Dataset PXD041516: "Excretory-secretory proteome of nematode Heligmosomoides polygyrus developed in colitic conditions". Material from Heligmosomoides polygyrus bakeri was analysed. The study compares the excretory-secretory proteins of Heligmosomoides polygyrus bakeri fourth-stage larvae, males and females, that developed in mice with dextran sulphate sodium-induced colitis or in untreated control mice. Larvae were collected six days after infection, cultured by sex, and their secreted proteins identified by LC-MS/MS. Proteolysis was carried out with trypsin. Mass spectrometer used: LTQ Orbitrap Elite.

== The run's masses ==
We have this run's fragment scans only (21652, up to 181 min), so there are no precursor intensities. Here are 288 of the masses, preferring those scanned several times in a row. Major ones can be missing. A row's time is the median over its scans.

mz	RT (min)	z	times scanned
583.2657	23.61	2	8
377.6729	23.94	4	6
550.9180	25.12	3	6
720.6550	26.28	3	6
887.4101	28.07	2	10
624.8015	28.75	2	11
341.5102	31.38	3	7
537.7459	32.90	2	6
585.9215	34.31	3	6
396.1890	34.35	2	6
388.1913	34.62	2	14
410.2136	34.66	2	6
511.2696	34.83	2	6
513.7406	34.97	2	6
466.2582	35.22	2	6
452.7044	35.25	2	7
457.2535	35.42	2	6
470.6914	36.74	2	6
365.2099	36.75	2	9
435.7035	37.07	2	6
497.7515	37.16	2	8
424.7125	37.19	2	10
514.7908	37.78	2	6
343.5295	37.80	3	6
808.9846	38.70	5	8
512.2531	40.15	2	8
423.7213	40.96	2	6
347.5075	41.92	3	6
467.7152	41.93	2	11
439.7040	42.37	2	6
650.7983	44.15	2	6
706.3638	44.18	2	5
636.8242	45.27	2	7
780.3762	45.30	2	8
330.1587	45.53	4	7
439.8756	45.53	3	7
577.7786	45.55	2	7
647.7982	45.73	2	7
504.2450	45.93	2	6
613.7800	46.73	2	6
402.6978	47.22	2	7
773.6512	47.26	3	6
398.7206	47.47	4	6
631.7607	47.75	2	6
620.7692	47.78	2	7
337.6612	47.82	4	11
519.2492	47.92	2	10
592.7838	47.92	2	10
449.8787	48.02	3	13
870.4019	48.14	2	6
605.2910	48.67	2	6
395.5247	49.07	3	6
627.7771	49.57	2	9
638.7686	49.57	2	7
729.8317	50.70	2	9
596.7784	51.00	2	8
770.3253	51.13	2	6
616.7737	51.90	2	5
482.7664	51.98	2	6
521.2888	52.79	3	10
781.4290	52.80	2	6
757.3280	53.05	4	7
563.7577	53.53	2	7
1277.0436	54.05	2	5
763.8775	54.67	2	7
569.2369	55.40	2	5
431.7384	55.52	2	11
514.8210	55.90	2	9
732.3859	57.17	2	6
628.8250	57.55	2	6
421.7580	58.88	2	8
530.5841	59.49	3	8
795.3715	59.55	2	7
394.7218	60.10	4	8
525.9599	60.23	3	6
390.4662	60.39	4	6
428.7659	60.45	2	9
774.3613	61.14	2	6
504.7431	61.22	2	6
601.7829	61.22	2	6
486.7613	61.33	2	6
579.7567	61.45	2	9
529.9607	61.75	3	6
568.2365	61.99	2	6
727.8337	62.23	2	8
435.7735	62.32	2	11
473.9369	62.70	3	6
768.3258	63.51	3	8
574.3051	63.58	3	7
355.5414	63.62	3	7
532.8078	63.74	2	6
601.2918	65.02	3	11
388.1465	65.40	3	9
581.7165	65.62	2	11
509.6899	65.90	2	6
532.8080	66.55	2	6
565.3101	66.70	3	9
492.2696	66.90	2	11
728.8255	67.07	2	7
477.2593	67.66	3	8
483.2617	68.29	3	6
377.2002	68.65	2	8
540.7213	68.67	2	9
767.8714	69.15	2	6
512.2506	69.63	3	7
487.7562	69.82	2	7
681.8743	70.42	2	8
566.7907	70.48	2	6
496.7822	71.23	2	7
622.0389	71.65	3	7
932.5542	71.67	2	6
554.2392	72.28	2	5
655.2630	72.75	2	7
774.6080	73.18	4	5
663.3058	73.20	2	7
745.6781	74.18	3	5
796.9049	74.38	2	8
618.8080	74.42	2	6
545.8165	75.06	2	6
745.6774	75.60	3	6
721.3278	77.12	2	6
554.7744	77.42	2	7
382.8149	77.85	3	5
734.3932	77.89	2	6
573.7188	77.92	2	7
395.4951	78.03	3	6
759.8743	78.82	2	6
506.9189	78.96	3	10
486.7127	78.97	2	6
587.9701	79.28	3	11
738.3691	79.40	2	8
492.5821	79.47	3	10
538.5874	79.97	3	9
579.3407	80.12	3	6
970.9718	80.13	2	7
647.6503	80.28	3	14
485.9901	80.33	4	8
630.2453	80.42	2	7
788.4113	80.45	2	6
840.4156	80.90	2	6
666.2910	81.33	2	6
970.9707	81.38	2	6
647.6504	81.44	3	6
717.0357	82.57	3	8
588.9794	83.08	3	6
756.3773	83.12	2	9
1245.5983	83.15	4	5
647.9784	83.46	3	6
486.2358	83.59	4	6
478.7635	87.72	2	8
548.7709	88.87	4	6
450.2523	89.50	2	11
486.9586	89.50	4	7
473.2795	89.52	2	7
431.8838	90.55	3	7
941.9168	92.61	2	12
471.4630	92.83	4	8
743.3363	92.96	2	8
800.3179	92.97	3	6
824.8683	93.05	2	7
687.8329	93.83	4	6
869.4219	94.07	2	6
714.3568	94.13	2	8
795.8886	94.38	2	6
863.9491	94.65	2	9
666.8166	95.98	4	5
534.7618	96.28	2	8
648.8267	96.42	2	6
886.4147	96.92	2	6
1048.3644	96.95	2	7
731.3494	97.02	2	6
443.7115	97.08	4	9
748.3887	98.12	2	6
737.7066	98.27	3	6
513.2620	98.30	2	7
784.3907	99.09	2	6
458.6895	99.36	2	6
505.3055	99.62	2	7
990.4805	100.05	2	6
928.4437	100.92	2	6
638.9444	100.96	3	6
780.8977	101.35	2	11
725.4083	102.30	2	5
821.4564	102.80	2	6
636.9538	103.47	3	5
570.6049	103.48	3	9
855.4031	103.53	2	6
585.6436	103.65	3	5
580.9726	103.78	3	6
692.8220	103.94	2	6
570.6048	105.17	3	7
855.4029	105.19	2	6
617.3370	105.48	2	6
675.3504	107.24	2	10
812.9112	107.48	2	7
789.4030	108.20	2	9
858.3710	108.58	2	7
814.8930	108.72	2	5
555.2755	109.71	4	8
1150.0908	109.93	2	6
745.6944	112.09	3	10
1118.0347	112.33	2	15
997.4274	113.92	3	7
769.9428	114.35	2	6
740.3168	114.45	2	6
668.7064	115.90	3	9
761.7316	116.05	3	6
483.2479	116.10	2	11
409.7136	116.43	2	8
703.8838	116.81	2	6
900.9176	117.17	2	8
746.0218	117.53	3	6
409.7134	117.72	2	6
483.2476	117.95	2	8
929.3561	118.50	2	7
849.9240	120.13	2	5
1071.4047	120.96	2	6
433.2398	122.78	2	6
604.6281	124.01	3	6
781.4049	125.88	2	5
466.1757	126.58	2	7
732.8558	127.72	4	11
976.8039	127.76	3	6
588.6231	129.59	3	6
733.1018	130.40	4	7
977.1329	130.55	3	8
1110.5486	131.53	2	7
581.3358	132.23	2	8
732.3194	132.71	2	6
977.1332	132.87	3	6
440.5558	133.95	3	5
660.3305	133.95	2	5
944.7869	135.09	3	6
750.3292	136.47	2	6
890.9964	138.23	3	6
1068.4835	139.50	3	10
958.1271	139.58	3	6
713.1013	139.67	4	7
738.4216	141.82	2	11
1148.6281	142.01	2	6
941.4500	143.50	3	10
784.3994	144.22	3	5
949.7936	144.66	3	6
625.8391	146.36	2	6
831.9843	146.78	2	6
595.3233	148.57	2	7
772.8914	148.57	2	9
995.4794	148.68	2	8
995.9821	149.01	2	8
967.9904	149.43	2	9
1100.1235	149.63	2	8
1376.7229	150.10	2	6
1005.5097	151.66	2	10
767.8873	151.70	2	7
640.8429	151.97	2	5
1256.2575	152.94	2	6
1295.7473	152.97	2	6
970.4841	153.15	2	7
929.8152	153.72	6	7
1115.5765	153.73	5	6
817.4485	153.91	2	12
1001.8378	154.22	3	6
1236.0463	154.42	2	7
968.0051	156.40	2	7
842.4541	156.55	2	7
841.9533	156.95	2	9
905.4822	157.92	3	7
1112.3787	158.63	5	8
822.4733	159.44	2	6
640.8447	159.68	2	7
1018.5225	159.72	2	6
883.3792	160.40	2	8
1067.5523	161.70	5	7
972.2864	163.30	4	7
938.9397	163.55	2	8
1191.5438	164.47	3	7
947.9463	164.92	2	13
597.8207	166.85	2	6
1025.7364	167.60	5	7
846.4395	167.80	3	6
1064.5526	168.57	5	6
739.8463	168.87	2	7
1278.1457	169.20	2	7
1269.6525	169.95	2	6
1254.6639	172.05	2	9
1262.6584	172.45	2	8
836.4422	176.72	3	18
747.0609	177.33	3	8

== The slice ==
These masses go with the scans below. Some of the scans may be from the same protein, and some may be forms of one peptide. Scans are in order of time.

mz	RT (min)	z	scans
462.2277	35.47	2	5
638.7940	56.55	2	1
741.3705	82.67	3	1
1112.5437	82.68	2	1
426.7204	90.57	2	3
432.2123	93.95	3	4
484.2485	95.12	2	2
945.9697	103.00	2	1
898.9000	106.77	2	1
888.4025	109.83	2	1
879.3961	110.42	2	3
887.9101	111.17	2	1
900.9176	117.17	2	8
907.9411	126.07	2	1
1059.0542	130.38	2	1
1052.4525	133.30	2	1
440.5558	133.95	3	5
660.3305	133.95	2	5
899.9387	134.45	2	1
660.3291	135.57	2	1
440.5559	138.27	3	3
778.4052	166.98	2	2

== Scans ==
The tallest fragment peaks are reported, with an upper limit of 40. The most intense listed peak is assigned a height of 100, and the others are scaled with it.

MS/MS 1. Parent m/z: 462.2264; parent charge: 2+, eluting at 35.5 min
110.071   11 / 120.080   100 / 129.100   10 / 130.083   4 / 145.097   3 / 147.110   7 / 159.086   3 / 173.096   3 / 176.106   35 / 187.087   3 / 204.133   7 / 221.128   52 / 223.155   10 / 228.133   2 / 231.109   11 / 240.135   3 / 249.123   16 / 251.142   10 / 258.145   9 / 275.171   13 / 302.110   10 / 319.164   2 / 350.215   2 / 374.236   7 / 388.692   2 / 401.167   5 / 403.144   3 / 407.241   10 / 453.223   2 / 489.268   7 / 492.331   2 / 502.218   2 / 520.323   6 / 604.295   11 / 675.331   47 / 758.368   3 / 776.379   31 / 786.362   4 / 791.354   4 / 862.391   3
Likeliest peptide: FTADDVQK (confident)
Fragment ions: imm(F) at 120.08; a(2) at 221.13; y(6) at 675.33; y(7) at 776.38; b(2) at 249.12; y(2) at 275.17; b(2)-H2O at 231.11; y(5) at 604.30; y(2)-NH3 at 258.15; y(1) at 147.11; y(3) at 374.24; y(4) at 489.27; internal ADDV at 401.17; internal TADD at 403.14; y(7)-H2O at 758.37; p-H2O++ at 453.22; y(7)++ at 388.69; internal VQ at 228.13

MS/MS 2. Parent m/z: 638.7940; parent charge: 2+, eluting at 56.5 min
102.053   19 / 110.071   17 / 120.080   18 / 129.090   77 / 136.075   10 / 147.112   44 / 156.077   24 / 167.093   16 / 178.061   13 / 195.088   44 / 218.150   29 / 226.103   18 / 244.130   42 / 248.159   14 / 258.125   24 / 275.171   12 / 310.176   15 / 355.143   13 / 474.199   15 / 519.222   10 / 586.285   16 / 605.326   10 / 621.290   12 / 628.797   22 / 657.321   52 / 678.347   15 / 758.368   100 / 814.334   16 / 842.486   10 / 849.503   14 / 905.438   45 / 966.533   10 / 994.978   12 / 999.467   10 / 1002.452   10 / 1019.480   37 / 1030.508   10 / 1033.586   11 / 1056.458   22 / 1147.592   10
Likeliest peptide: GAENFTAD[Dehydrated]DVQK (tentative) / GAENFTADD[Dehydrated]VQK (tentative)
Too few site-determining ions to place the modification firmly.
Fragment ions, taking the likeliest candidate: y(7) at 758.37; y(6) at 657.32; y(8) at 905.44; y(1) at 147.11; y(9) at 1019.48; imm(F) at 120.08; y(5) at 586.29; y(2) at 275.17; b(5) at 519.22; y(9)-NH3 at 1002.45

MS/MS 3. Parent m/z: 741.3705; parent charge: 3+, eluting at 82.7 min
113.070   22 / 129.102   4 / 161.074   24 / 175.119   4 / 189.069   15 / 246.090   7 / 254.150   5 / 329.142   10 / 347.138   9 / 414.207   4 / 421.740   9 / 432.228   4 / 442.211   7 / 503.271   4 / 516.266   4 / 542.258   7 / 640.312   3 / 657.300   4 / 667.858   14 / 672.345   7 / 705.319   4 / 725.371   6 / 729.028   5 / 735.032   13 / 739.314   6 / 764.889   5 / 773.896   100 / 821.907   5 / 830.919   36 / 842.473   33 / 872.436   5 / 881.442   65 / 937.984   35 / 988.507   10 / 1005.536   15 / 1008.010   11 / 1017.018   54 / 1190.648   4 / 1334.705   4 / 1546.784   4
Likeliest peptide: GMGTLTNPDGSGKYPEQTLVR selected as M+1 (confident)
Fragment ions: y(14)++ at 773.90; y(16)++ at 881.44; y(19)++ at 1017.02; y(15)++ at 830.92; y(17)++ at 937.98; y(7) at 842.47; a(2) at 161.07; b(2) at 189.07; y(8) at 1005.54; y(12)++ at 667.86; p-H2O+++ at 735.03; y(19)-H2O++ at 1008.01; y(18)++ at 988.51; b(4) at 347.14; y(7)++ at 421.74; internal PDGSGK at 542.26; b(5)-H2O at 442.21; b(3) at 246.09; y(13)++ at 725.37; y(14)-H2O++ at 764.89; y(16)-H2O++ at 872.44; y(15)-H2O++ at 821.91; y(14) at 1546.78; y(1) at 175.12; y(8)++ at 503.27; b(7)-H2O at 657.30; y(10) at 1190.65; y(12) at 1334.71

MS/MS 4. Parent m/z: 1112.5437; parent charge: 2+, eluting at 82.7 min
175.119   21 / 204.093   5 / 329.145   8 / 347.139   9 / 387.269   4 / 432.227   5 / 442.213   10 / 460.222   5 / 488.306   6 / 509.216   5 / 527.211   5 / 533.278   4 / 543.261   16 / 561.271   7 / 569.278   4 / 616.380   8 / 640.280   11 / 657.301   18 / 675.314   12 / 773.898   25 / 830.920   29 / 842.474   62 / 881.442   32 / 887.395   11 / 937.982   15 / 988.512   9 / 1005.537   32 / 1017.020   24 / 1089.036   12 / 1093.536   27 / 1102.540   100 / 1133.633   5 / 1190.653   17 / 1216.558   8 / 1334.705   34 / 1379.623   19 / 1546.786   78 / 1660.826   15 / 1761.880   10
Likeliest peptide: GMGTLTNPDGSGKYPEQTLVR selected as M+3 (fairly confident)
Fragment ions: p-NH3++ at 1102.54; y(14) at 1546.79; y(7) at 842.47; y(12) at 1334.71; y(16)++ at 881.44; y(8) at 1005.54; y(15)++ at 830.92; y(14)++ at 773.90; y(19)++ at 1017.02; y(1) at 175.12; b(14) at 1379.62; b(7)-H2O at 657.30; y(10) at 1190.65; b(6)-H2O at 543.26; y(17)++ at 937.98; y(15) at 1660.83; b(7) at 675.31; b(9) at 887.40; b(5)-H2O at 442.21; y(16) at 1761.88; y(18)++ at 988.51; b(4) at 347.14; y(5) at 616.38; b(13) at 1216.56; b(6) at 561.27; a(5) at 432.23; y(9) at 1133.63; b(5) at 460.22; y(3) at 387.27; a(6) at 533.28

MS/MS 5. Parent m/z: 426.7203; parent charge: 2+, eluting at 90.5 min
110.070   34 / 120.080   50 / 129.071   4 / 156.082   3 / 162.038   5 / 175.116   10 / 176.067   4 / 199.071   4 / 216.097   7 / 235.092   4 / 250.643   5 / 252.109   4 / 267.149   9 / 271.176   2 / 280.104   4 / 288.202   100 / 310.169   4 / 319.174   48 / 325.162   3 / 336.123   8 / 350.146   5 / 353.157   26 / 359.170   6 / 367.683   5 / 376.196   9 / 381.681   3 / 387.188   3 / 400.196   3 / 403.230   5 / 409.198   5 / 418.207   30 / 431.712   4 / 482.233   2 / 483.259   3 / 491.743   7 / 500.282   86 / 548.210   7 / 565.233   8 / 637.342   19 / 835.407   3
Likeliest peptide: TNHPDLR (confident)
Fragment ions: y(2) at 288.20; y(4) at 500.28; y(5)++ at 319.17; imm(H) at 110.07; p-NH3++ at 418.21; b(3) at 353.16; y(5) at 637.34; y(1) at 175.12; y(6)++ at 376.20; b(5) at 565.23; b(2) at 216.10; b(5)-NH3 at 548.21; y(6)-NH3++ at 367.68; y(3) at 403.23; y(4)++ at 250.64; internal HPD at 350.15; internal NH at 252.11; y(5)-H2O++ at 310.17; b(2)-NH3 at 199.07; y(4)-NH3 at 483.26; a(3) at 325.16; y(2)-NH3 at 271.18

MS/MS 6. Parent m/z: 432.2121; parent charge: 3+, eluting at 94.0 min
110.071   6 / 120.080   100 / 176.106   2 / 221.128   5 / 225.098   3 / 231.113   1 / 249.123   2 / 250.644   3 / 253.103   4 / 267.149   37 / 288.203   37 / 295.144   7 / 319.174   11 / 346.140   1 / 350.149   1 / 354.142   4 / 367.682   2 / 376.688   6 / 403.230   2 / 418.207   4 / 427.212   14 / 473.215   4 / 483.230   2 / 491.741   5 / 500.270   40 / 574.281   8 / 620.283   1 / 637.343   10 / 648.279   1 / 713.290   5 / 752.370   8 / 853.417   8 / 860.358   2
Against scan 5, the neutral mass is about 442.19 Da heavier. The peaks in common include that scan's y(2), y(3), y(4)++, y(5) and y(5)++.
Likeliest peptide: FFFTN[Deamidated]HPDLR (confident)
Fragment ions: imm(F) at 120.08; a(2) at 267.15; y(2) at 288.20; y(7)++ at 427.21; y(5)++ at 319.17; y(5) at 637.34; y(6) at 752.37; y(9)++ at 574.28; y(7) at 853.42; b(2) at 295.14; y(6)++ at 376.69; imm(H) at 110.07; y(8)-H2O++ at 491.74; internal FT-CO at 221.13; internal TN[Deamidated]H at 354.14; y(7)-H2O++ at 418.21; y(4)++ at 250.64; internal FT at 249.12; y(3) at 403.23; y(6)-H2O++ at 367.68; internal N[Deamidated]HP at 350.15; internal FT-H2O at 231.11

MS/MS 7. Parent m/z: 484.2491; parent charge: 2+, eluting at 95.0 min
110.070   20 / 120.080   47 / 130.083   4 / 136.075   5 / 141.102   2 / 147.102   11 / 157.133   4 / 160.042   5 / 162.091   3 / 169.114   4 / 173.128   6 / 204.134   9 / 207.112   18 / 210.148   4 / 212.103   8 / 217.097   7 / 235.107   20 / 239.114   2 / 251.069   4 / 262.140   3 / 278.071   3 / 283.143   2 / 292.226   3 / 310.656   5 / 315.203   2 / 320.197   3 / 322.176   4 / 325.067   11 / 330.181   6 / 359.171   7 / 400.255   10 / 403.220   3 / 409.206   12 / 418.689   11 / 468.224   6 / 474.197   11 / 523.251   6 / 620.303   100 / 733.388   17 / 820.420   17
Likeliest peptide: FSIPNFDK (confident)
Fragment ions: y(5) at 620.30; imm(F) at 120.08; b(2) at 235.11; a(2) at 207.11; y(6) at 733.39; y(7) at 820.42; y(3) at 409.21; internal PNFD at 474.20; internal PN at 212.10; b(2)-H2O at 217.10; internal PNF at 359.17; y(4) at 523.25; b(3)-H2O at 330.18; y(5)++ at 310.66; a(3) at 320.20; y(2) at 262.14

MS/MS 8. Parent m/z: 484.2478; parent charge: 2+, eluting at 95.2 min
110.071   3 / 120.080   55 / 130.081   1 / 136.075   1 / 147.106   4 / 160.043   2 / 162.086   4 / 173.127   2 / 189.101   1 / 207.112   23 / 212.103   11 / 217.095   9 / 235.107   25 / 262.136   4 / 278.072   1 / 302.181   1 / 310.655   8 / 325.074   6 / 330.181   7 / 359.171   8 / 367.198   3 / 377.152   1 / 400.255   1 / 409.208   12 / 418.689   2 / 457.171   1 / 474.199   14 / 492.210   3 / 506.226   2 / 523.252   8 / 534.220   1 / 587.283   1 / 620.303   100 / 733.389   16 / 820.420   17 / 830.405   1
The same precursor as scan 7 and at about the same time. Recurring here: that scan's b(2), y(3), y(4), y(5), y(5)++, y(6) and y(7).
Likeliest peptide: FSIPNFDK (confident)
Fragment ions: y(5) at 620.30; imm(F) at 120.08; b(2) at 235.11; a(2) at 207.11; y(7) at 820.42; y(6) at 733.39; internal PNFD at 474.20; y(3) at 409.21; internal PN at 212.10; b(2)-H2O at 217.10; internal PNF at 359.17; y(5)++ at 310.66; y(4) at 523.25; b(3)-H2O at 330.18; y(6)++ at 367.20; y(4)-NH3 at 506.23

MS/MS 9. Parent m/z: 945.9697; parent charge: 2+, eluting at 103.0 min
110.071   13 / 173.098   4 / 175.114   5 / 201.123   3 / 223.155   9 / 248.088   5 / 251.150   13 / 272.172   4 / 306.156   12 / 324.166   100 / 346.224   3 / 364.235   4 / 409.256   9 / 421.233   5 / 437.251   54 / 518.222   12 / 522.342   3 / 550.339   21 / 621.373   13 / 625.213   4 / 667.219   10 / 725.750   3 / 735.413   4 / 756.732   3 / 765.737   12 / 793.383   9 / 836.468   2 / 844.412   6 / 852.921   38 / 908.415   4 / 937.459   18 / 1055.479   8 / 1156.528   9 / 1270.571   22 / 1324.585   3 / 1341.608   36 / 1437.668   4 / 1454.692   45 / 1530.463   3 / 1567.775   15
Likeliest peptide: SVHILANTFDNEEVFR (confident)
Fragment ions: b(3) at 324.17; b(4) at 437.25; y(12) at 1454.69; y(14)++ at 852.92; y(11) at 1341.61; y(10) at 1270.57; b(5) at 550.34; p-NH3++ at 937.46; y(13) at 1567.78; imm(H) at 110.07; b(6) at 621.37; internal HI at 251.15; b(3)-H2O at 306.16; y(9) at 1156.53; y(6) at 793.38; a(4) at 409.26; internal HI-CO at 223.16; y(8) at 1055.48; y(14)-NH3++ at 844.41; internal HIL at 364.24; y(7) at 908.42; b(7) at 735.41; y(12)-NH3 at 1437.67; a(5) at 522.34; y(11)-NH3 at 1324.59; b(8) at 836.47

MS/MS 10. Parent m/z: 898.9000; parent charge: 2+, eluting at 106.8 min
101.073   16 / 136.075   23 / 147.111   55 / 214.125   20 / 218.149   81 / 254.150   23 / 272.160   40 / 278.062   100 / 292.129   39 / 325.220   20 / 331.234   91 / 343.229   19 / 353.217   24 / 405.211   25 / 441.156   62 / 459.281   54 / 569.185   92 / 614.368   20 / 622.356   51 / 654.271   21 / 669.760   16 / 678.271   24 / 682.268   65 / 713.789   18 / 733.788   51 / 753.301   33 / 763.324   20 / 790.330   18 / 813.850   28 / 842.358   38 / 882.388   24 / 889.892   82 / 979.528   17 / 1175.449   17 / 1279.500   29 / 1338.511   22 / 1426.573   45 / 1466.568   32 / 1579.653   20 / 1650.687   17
Likeliest peptide: LGTVFNDEC[Methylthio]QYQLAK with a sodium ion in place of a proton (+21.982 Da) (unlocalised) (fairly confident)
Fragment ions: internal C[Methylthio]Q at 278.06; internal C[Methylthio]QYQ at 569.19; y(3) at 331.23; p-H2O++ at 889.89; y(2) at 218.15; y(1) at 147.11; y(5) at 622.36; y(11) at 1426.57; b(3) at 272.16; internal QY at 292.13; y(14)++ at 842.36; b(12) at 1466.57; y(10) at 1279.50; y(13)++ at 813.85; internal YQL at 405.21; y(7)-NH3 at 882.39; b(4)-H2O at 353.22; b(3)-H2O at 254.15; imm(Y) at 136.08; b(11) at 1338.51; y(12)++ at 763.32; b(13) at 1579.65; y(11)++ at 713.79; b(10) at 1175.45; b(14) at 1650.69

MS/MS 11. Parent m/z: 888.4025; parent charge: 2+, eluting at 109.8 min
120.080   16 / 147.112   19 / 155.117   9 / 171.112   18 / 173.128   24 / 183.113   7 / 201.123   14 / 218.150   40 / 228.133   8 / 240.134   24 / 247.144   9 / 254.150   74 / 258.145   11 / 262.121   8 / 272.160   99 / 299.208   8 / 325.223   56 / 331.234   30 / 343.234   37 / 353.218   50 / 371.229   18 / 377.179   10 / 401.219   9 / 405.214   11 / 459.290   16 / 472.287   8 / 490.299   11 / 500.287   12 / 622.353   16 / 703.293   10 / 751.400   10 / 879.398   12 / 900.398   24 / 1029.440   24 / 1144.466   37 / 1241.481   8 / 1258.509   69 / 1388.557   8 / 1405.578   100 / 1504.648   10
Relative to scan 10, this peptide measures about 20.99 Da lighter. Recurring here: scan 10's b(3), y(1), y(2), y(3) and y(5). Moved by the same mass, divided by the ion's charge: that scan's y(10) to 1258.51, y(11) to 1405.58, y(11)++ to 703.29.
Likeliest peptide: LGTVFNDEC[Methylthio]Q[Deamidated]YQLAK (confident)
Fragment ions: y(11) at 1405.58; b(3) at 272.16; b(3)-H2O at 254.15; y(10) at 1258.51; b(4)-H2O at 353.22; y(2) at 218.15; y(9) at 1144.47; a(4) at 343.23; y(3) at 331.23; y(7) at 900.40; internal GTV-H2O at 240.13; y(8) at 1029.44; y(1) at 147.11; b(2) at 171.11; b(4) at 371.23; y(4) at 459.29; y(5) at 622.35; imm(F) at 120.08; y(2)-NH3 at 201.12; p-H2O++ at 879.40; b(5)-H2O at 500.29; internal GTV at 258.15; internal YQL at 405.21; y(12) at 1504.65; y(11)++ at 703.29; y(6) at 751.40; internal VF at 247.14; y(10)-NH3 at 1241.48; y(11)-NH3 at 1388.56

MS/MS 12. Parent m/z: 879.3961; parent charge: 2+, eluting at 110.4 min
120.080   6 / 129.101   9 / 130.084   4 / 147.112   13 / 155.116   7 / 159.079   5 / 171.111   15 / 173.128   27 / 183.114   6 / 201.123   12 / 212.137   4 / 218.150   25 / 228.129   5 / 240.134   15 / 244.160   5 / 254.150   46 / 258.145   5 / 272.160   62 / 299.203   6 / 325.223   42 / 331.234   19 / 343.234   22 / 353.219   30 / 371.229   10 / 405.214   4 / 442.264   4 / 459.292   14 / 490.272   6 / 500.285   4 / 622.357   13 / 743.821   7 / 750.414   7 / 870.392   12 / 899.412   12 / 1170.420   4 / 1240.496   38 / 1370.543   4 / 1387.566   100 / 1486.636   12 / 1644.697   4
Relative to scan 11, the neutral mass is about 18.01 Da lighter. Recurring here: scan 11's b(2), b(3), b(4), y(1), y(2), y(3), y(4) and y(5). Moved by the same mass: that scan's y(10) to 1240.50, y(11) to 1387.57, y(12) to 1486.64.
Likeliest peptide: LGTVFN[Ammonia-loss]DEC[Methylthio]QYQLAK (leaning)
Fragment ions: y(11) at 1387.57; b(3) at 272.16; b(3)-H2O at 254.15; y(10) at 1240.50; b(4)-H2O at 353.22; y(2) at 218.15; a(4) at 343.23; y(3) at 331.23; b(2) at 171.11; internal GTV-H2O at 240.13; y(4) at 459.29; y(1) at 147.11; y(5) at 622.36; y(7) at 899.41; y(12) at 1486.64; p-H2O++ at 870.39; y(2)-NH3 at 201.12; b(4) at 371.23; y(1)-H2O at 129.10; y(12)++ at 743.82; y(6) at 750.41; imm(F) at 120.08; internal GTV at 258.15; b(5)-H2O at 500.29; internal YQL at 405.21; y(1)-NH3 at 130.08; y(11)-NH3 at 1370.54; y(14) at 1644.70; y(4)-NH3 at 442.26

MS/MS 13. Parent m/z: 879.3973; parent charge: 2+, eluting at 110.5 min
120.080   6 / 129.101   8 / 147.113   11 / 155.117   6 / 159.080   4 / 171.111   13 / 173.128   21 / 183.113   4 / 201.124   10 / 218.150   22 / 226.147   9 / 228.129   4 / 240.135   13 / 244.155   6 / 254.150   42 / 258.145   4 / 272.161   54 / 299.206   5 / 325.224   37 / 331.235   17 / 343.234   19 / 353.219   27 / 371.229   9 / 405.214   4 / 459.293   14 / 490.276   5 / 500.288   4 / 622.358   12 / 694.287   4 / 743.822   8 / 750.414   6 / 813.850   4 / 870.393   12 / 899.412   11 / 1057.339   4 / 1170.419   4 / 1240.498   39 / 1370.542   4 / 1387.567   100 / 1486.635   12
Against scan 11, the neutral mass is about 18.01 Da lighter. Recurring here: scan 11's b(2), b(3), b(4), y(1), y(2), y(3), y(4) and y(5). Moved by the same mass, divided by the ion's charge: scan 11's y(10) to 1240.50, y(11) to 1387.57, y(11)++ to 694.29, y(12) to 1486.64.
Likeliest peptide: LGTVFN[Ammonia-loss]DEC[Methylthio]QYQLAK (leaning)
Fragment ions: y(11) at 1387.57; b(3) at 272.16; b(3)-H2O at 254.15; y(10) at 1240.50; b(4)-H2O at 353.22; y(2) at 218.15; a(4) at 343.23; y(3) at 331.24; y(4) at 459.29; b(2) at 171.11; internal GTV-H2O at 240.14; y(12) at 1486.64; y(5) at 622.36; p-H2O++ at 870.39; y(7) at 899.41; y(1) at 147.11; y(2)-NH3 at 201.12; b(4) at 371.23; y(1)-H2O at 129.10; y(12)++ at 743.82; y(6) at 750.41; imm(F) at 120.08; y(14)-H2O++ at 813.85; internal GTV at 258.15; internal YQL at 405.21; b(5)-H2O at 500.29; y(11)++ at 694.29; y(11)-NH3 at 1370.54

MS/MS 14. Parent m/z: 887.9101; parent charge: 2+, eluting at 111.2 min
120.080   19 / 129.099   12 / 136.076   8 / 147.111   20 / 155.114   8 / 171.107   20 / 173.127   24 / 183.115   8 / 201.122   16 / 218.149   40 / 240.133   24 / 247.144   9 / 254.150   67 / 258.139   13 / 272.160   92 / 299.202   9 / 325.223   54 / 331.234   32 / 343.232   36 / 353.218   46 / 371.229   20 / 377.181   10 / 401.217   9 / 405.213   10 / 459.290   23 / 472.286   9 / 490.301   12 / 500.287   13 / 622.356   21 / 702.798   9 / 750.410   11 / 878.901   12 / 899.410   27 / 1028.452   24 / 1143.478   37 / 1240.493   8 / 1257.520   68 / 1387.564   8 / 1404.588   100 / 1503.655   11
Relative to scan 11, the neutral mass is about 0.98 Da lighter. The peaks in common include that scan's b(3), b(4), y(1), y(2), y(3), y(4) and y(5). Moved by the same mass: scan 11's y(6) to 750.41, y(7) to 899.41, y(8) to 1028.45, y(9) to 1143.48, y(10) to 1257.52.
Likeliest peptide: LGTVFNDEC[Methylthio]QYQLAK (confident)
Fragment ions: y(11) at 1404.59; b(3) at 272.16; y(10) at 1257.52; b(3)-H2O at 254.15; b(4)-H2O at 353.22; y(2) at 218.15; y(9) at 1143.48; a(4) at 343.23; y(3) at 331.23; y(7) at 899.41; y(8) at 1028.45; y(4) at 459.29; y(5) at 622.36; y(1) at 147.11; b(4) at 371.23; imm(F) at 120.08; y(2)-NH3 at 201.12; b(5)-H2O at 500.29; p-H2O++ at 878.90; y(6) at 750.41; y(12) at 1503.66; internal YQL at 405.21; y(11)++ at 702.80; internal VF at 247.14; imm(Y) at 136.08; y(11)-NH3 at 1387.56; y(10)-NH3 at 1240.49

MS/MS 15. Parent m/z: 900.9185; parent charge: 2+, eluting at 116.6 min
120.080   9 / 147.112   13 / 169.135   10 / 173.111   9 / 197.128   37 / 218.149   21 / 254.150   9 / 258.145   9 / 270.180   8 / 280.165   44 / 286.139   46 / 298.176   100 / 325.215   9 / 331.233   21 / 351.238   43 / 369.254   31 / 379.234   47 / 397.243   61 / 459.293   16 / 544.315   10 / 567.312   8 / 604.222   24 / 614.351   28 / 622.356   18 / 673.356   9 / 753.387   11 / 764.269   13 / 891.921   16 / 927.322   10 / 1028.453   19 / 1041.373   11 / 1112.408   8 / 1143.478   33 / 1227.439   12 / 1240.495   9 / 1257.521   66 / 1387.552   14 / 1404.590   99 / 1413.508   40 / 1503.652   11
Compared with scan 14, the neutral mass is about 26.02 Da heavier. Shared peaks include scan 14's y(3), y(4), y(5), y(8), y(9), y(10), y(11) and y(12). Moved by the same mass: that scan's b(3) to 298.18, b(4) to 397.24.
Likeliest peptide: [Delta:H(2)C(2)]-LGTVFNDEC[Methylthio]QYQLAK (fairly confident)
Fragment ions: b(3) at 298.18; y(11) at 1404.59; y(10) at 1257.52; b(4) at 397.24; b(4)-H2O at 379.23; b(3)-H2O at 280.17; b(2) at 197.13; y(9) at 1143.48; y(2) at 218.15; y(3) at 331.23; y(8) at 1028.45; y(5) at 622.36; y(4) at 459.29; y(11)-NH3 at 1387.55; y(1) at 147.11; y(12) at 1503.65; a(2) at 169.14; b(5) at 544.32; imm(F) at 120.08; internal GTV at 258.15; y(10)-NH3 at 1240.50; a(3) at 270.18

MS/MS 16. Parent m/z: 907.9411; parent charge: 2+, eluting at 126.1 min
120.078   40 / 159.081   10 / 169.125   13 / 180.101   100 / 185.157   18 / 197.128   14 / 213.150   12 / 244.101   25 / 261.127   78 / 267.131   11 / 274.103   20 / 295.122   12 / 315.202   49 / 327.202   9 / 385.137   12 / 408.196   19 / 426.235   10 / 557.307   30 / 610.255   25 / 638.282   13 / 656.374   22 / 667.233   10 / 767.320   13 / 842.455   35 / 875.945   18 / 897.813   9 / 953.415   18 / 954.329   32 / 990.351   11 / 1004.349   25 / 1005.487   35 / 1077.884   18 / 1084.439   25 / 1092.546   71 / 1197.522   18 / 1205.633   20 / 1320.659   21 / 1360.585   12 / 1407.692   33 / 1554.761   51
Likeliest peptide: LM[Oxidation]FSDISYWVNQPAK (confident)
Fragment ions: b(2) at 261.13; y(9) at 1092.55; y(13) at 1554.76; y(3) at 315.20; y(7) at 842.46; y(12) at 1407.69; y(5) at 557.31; b(5) at 610.26; y(6) at 656.37; y(11) at 1320.66; y(10) at 1205.63; b(3) at 408.20; p-CH4SO++ at 875.95; b(2)-CH4SO at 197.13; y(4)-NH3 at 426.24

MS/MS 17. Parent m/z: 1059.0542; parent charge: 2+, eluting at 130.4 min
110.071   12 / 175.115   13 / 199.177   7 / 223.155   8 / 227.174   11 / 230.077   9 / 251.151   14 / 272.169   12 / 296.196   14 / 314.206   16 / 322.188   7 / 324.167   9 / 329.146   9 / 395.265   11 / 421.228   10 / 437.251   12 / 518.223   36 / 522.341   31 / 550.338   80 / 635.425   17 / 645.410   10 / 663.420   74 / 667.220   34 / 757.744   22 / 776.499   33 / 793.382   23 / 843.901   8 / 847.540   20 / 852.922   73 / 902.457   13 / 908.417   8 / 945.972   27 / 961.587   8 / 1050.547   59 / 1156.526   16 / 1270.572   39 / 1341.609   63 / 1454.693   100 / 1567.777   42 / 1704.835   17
Against scan 9, the neutral mass is about 226.17 Da heavier. Shared peaks include that scan's y(6), y(7), y(9), y(10), y(11), y(12), y(13) and y(14)++. Moved by the same mass: that scan's b(3) to 550.34 (b(5) here), b(4) to 663.42 (b(6) here), b(5) to 776.50 (b(7) here), b(6) to 847.54 (b(8) here), b(7) to 961.59 (b(9) here).
Likeliest peptide: LLSVHILANTFDNEEVFR (confident)
Fragment ions: y(12) at 1454.69; b(5) at 550.34; b(6) at 663.42; y(14)++ at 852.92; y(11) at 1341.61; p-NH3++ at 1050.55; y(13) at 1567.78; y(10) at 1270.57; b(7) at 776.50; a(5) at 522.34; y(16)++ at 945.97; y(6) at 793.38; b(8) at 847.54; a(6) at 635.43; y(14) at 1704.84; b(3) at 314.21; y(9) at 1156.53; b(3)-H2O at 296.20; internal HI at 251.15; y(15)++ at 902.46; imm(H) at 110.07; internal LSVH at 437.25; b(2) at 227.17; b(4)-H2O at 395.27; b(6)-H2O at 645.41; internal SVH at 324.17; internal DN at 230.08; b(9) at 961.59; internal HI-CO at 223.16; y(7) at 908.42; y(2) at 322.19

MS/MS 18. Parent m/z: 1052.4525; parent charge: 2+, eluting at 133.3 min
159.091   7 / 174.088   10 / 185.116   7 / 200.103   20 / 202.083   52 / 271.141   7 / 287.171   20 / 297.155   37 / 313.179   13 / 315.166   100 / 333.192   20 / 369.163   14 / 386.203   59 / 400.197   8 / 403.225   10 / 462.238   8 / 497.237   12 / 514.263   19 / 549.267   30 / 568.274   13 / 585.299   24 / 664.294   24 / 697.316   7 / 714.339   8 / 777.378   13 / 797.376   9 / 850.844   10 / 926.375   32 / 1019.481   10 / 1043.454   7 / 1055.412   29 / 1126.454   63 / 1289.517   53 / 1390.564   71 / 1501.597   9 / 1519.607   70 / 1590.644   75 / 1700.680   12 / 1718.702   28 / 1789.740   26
Likeliest peptide: NSLAQAETYAEC[Methylthio]LDSEWK (confident)
Fragment ions: b(3) at 315.17; y(13) at 1590.64; y(11) at 1390.56; y(12) at 1519.61; y(9) at 1126.45; b(4) at 386.20; y(10) at 1289.52; b(2) at 202.08; b(3)-H2O at 297.16; y(7) at 926.38; y(4) at 549.27; y(8) at 1055.41; y(14) at 1718.70; y(15) at 1789.74; y(5) at 664.29; b(6) at 585.30; y(2) at 333.19; a(3) at 287.17; internal AQ at 200.10; b(5) at 514.26; y(6) at 777.38; b(6)-NH3 at 568.27; b(5)-NH3 at 497.24; y(14)-H2O at 1700.68; y(14)-H2O++ at 850.84; a(2) at 174.09; y(12)-H2O at 1501.60; b(8)-H2O at 797.38; b(7) at 714.34; y(3) at 462.24; p-H2O++ at 1043.45; b(7)-NH3 at 697.32; internal AQA at 271.14; imm(W) at 159.09

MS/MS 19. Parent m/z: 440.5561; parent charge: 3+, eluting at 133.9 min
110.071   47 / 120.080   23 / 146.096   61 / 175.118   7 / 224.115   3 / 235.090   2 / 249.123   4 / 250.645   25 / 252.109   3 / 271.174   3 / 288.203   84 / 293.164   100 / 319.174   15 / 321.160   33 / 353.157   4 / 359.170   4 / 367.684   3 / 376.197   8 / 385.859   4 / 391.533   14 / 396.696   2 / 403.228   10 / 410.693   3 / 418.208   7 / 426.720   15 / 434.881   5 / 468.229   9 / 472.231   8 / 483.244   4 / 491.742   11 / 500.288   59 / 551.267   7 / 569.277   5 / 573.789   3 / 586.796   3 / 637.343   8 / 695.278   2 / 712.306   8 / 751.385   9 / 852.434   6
Against scan 6, this peptide measures about 25.03 Da heavier. The peaks in common include that scan's y(2), y(3), y(4)++, y(5) and y(5)++.
Likeliest peptide: [Delta:H(2)C(2)]-FFFTNHPDLR (fairly confident)
Fragment ions: a(2) at 293.16; y(2) at 288.20; a(1) at 146.10; y(4) at 500.29; imm(H) at 110.07; b(2) at 321.16; y(4)++ at 250.65; imm(F) at 120.08; y(7)++ at 426.72; y(5)++ at 319.17; y(8)-NH3++ at 491.74; y(3) at 403.23; b(3) at 468.23; y(6) at 751.39; y(6)++ at 376.20; y(5) at 637.34; y(1) at 175.12; y(7)-NH3++ at 418.21; b(4)-H2O at 551.27; y(7) at 852.43; p-NH3+++ at 434.88; b(4) at 569.28; internal TNH at 353.16; internal FT at 249.12; internal NH-CO at 224.12; internal NH at 252.11; b(6)++ at 410.69; y(9)++ at 573.79; y(2)-NH3 at 271.17; y(6)-NH3++ at 367.68

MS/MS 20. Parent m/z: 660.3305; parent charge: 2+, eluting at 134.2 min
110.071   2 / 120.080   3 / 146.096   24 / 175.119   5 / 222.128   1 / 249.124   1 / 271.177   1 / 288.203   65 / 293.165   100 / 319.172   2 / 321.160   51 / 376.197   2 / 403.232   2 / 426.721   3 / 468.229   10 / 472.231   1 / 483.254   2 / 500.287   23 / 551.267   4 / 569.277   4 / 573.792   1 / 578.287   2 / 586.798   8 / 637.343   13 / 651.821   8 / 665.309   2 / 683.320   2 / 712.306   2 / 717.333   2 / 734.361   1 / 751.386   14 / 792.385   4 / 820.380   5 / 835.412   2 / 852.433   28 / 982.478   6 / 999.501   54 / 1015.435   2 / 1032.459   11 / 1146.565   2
Same neutral mass as scan 19, at another charge and at about the same time. Recurring here: that scan's y(4), y(5), y(5)++, y(6), y(6)++, y(7), y(7)++ and y(9)++.
Likeliest peptide: [Delta:H(2)C(2)]-FFFTNHPDLR (fairly confident)
Fragment ions: a(2) at 293.17; y(2) at 288.20; y(8) at 999.50; b(2) at 321.16; y(7) at 852.43; a(1) at 146.10; y(4) at 500.29; y(6) at 751.39; y(5) at 637.34; b(8) at 1032.46; b(3) at 468.23; p-NH3++ at 651.82; y(8)-NH3 at 982.48; y(1) at 175.12; b(6) at 820.38; b(4) at 569.28; a(6) at 792.39; b(4)-H2O at 551.27; y(7)++ at 426.72; imm(F) at 120.08; y(7)-NH3 at 835.41; b(5)-H2O at 665.31; b(5) at 683.32; y(3) at 403.23; y(9) at 1146.57; b(8)-NH3 at 1015.44; imm(H) at 110.07; y(5)++ at 319.17; y(4)-NH3 at 483.25; y(6)++ at 376.20; y(6)-NH3 at 734.36; y(9)++ at 573.79; y(2)-NH3 at 271.18; internal FT at 249.12

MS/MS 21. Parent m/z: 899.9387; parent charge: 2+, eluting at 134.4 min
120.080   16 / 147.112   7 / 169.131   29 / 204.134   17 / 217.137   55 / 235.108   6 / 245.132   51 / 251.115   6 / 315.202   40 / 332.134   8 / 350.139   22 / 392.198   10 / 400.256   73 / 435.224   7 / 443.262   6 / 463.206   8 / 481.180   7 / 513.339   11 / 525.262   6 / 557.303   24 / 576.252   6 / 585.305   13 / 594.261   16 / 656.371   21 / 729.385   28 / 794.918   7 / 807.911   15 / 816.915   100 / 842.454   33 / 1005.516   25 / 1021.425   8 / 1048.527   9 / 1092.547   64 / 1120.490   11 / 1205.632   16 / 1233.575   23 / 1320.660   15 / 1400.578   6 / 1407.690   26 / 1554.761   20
Relative to scan 16, the neutral mass is about 16.00 Da lighter. The peaks in common include that scan's y(5), y(6), y(7), y(9), y(10), y(11), y(12) and y(13). Moved by the same mass: that scan's b(3) to 392.20, b(5) to 594.26.
Likeliest peptide: LMFSDISYWVNQPAK (fairly confident)
Fragment ions: y(9) at 1092.55; a(2) at 217.14; b(2) at 245.13; y(3) at 315.20; y(7) at 842.45; y(12) at 1407.69; y(8) at 1005.52; y(5) at 557.30; y(6) at 656.37; y(13) at 1554.76; imm(F) at 120.08; y(10) at 1205.63; b(5) at 594.26; y(11) at 1320.66; b(3) at 392.20; y(1) at 147.11; y(4) at 443.26; b(5)-H2O at 576.25; internal FS at 235.11

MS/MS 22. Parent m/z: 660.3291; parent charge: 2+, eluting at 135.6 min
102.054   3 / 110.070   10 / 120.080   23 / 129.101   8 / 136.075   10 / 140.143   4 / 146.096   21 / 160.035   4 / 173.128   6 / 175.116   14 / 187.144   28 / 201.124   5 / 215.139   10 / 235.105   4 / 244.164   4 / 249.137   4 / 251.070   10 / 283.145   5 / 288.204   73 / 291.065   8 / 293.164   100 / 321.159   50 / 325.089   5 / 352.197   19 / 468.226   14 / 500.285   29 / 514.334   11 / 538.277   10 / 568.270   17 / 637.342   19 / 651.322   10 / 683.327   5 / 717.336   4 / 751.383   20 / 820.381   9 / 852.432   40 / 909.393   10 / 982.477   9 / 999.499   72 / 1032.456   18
The same precursor as scan 20. The peaks in common include that scan's b(8), y(1), y(2), y(4), y(5), y(6), y(7) and y(8).
Likeliest peptide: [Delta:H(2)C(2)]-FFFTNHPDLR (leaning)
Fragment ions: a(2) at 293.16; y(2) at 288.20; y(8) at 999.50; b(2) at 321.16; y(7) at 852.43; y(4) at 500.29; imm(F) at 120.08; a(1) at 146.10; y(6) at 751.38; y(5) at 637.34; b(8) at 1032.46; b(3) at 468.23; y(1) at 175.12; p-H2O++ at 651.32; imm(H) at 110.07; y(8)-NH3 at 982.48; b(6) at 820.38; b(5) at 683.33

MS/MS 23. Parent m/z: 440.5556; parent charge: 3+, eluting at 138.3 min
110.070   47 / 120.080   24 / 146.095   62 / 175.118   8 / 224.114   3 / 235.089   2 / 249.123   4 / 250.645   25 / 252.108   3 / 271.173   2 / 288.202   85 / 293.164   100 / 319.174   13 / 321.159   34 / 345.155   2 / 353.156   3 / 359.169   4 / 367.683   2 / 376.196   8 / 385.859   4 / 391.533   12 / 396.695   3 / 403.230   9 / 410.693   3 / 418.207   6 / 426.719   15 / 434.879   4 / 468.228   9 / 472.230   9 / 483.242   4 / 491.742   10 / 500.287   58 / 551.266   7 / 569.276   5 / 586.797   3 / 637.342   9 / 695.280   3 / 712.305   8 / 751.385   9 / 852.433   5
Same neutral mass as scan 20, at another charge, but 4 min later. The peaks in common include that scan's y(3), y(4), y(5), y(5)++, y(6), y(6)++, y(7) and y(7)++.
Likeliest peptide: [Delta:H(2)C(2)]-FFFTNHPDLR (leaning)
Fragment ions: a(2) at 293.16; y(2) at 288.20; a(1) at 146.10; y(4) at 500.29; imm(H) at 110.07; b(2) at 321.16; y(4)++ at 250.65; imm(F) at 120.08; y(7)++ at 426.72; y(5)++ at 319.17; y(8)-NH3++ at 491.74; b(3) at 468.23; y(3) at 403.23; y(6) at 751.39; y(5) at 637.34; y(6)++ at 376.20; y(1) at 175.12; b(4)-H2O at 551.27; y(7)-NH3++ at 418.21; y(7) at 852.43; b(4) at 569.28; p-NH3+++ at 434.88; internal FT at 249.12; internal NH at 252.11; internal TNH at 353.16; internal NH-CO at 224.11; b(6)++ at 410.69; y(2)-NH3 at 271.17; y(6)-NH3++ at 367.68

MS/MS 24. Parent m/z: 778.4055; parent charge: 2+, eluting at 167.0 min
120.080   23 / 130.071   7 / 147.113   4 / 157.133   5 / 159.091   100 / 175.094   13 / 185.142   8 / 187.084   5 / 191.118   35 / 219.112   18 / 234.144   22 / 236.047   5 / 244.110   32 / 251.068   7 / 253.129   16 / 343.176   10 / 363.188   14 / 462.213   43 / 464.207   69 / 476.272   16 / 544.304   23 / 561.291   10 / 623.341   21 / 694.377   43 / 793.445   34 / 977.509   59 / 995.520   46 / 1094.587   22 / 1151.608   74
Likeliest peptide: AFWGVW[Oxidation]VAFLESK (fairly confident)
Fragment ions: imm(W) at 159.09; y(10) at 1151.61; y(8)-H2O at 977.51; y(8) at 995.52; b(4) at 462.21; y(6) at 694.38; a(2) at 191.12; y(7) at 793.45; internal WG at 244.11; imm(F) at 120.08; y(9) at 1094.59; y(2) at 234.14; y(5) at 623.34; b(2) at 219.11; y(4) at 476.27; y(3) at 363.19; internal WGV at 343.18; y(1) at 147.11

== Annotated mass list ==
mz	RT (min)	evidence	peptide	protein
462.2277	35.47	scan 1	FTADDVQK	GLOBIN domain-containing protein (A0A183F277)
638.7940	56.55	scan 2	GAENFTAD[Dehydrated]DVQK (site uncertain)	GLOBIN domain-containing protein (A0A183F277)
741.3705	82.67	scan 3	GMGTLTNPDGSGKYPEQTLVR selected as M+1	Transforming growth factor beta mimic 9 (A0A2P1IQ82)
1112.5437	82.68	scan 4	GMGTLTNPDGSGKYPEQTLVR selected as M+3	Transforming growth factor beta mimic 9 (A0A2P1IQ82)
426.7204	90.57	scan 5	TNHPDLR	GLOBIN domain-containing protein (A0A183F277)
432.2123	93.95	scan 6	FFFTN[Deamidated]HPDLR	GLOBIN domain-containing protein (A0A183F277)
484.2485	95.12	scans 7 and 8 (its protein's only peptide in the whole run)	FSIPNFDK	SCP domain-containing protein (A0A183FVD8) (rests on one peptide)
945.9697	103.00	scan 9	SVHILANTFDNEEVFR	GLOBIN domain-containing protein (A0A183F277)
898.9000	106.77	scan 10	LGTVFNDEC[Methylthio]QYQLAK with a sodium ion in place of a proton (+21.982 Da) (unlocalised)	GLOBIN domain-containing protein (A0A183F277)
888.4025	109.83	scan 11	LGTVFNDEC[Methylthio]Q[Deamidated]YQLAK	GLOBIN domain-containing protein (A0A183F277)
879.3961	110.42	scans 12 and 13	LGTVFN[Ammonia-loss]DEC[Methylthio]QYQLAK (uncertain)	GLOBIN domain-containing protein (A0A183F277), if the peptide is right
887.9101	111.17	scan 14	LGTVFNDEC[Methylthio]QYQLAK	GLOBIN domain-containing protein (A0A183F277)
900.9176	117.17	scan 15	[Delta:H(2)C(2)]-LGTVFNDEC[Methylthio]QYQLAK	GLOBIN domain-containing protein (A0A183F277)
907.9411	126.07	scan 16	LM[Oxidation]FSDISYWVNQPAK	Transforming growth factor beta mimic 9 (A0A2P1IQ82)
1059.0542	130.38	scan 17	LLSVHILANTFDNEEVFR	GLOBIN domain-containing protein (A0A183F277)
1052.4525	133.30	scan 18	NSLAQAETYAEC[Methylthio]LDSEWK	Transforming growth factor beta mimic 9 (A0A2P1IQ82)
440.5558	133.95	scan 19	[Delta:H(2)C(2)]-FFFTNHPDLR	GLOBIN domain-containing protein (A0A183F277)
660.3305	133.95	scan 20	[Delta:H(2)C(2)]-FFFTNHPDLR	GLOBIN domain-containing protein (A0A183F277)
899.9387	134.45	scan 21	LMFSDISYWVNQPAK	Transforming growth factor beta mimic 9 (A0A2P1IQ82)
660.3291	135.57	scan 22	[Delta:H(2)C(2)]-FFFTNHPDLR (uncertain)	GLOBIN domain-containing protein (A0A183F277), if the peptide is right
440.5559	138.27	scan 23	[Delta:H(2)C(2)]-FFFTNHPDLR (uncertain)	GLOBIN domain-containing protein (A0A183F277), if the peptide is right
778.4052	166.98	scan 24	AFWGVW[Oxidation]VAFLESK	GLOBIN domain-containing protein (A0A183F277)

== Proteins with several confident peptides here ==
- Scans 1, 2, 5, 6, 9, 10, 11, 14, 15, 17, 19, 20 and 24: 8 peptides of GLOBIN domain-containing protein (HPBE_LOCUS208, A0A183F277). These scans cover residues 31-40, 45-56, 68-85, 107-119 and 133-147 of its 153 residues. Scans 12, 13, 22 and 23 may belong here too.
- Scans 3, 4, 16, 18 and 21: 3 peptides of Transforming growth factor beta mimic 9 (A0A2P1IQ82). These scans cover residues 123-143, 152-169 and 191-205 of its 251 residues.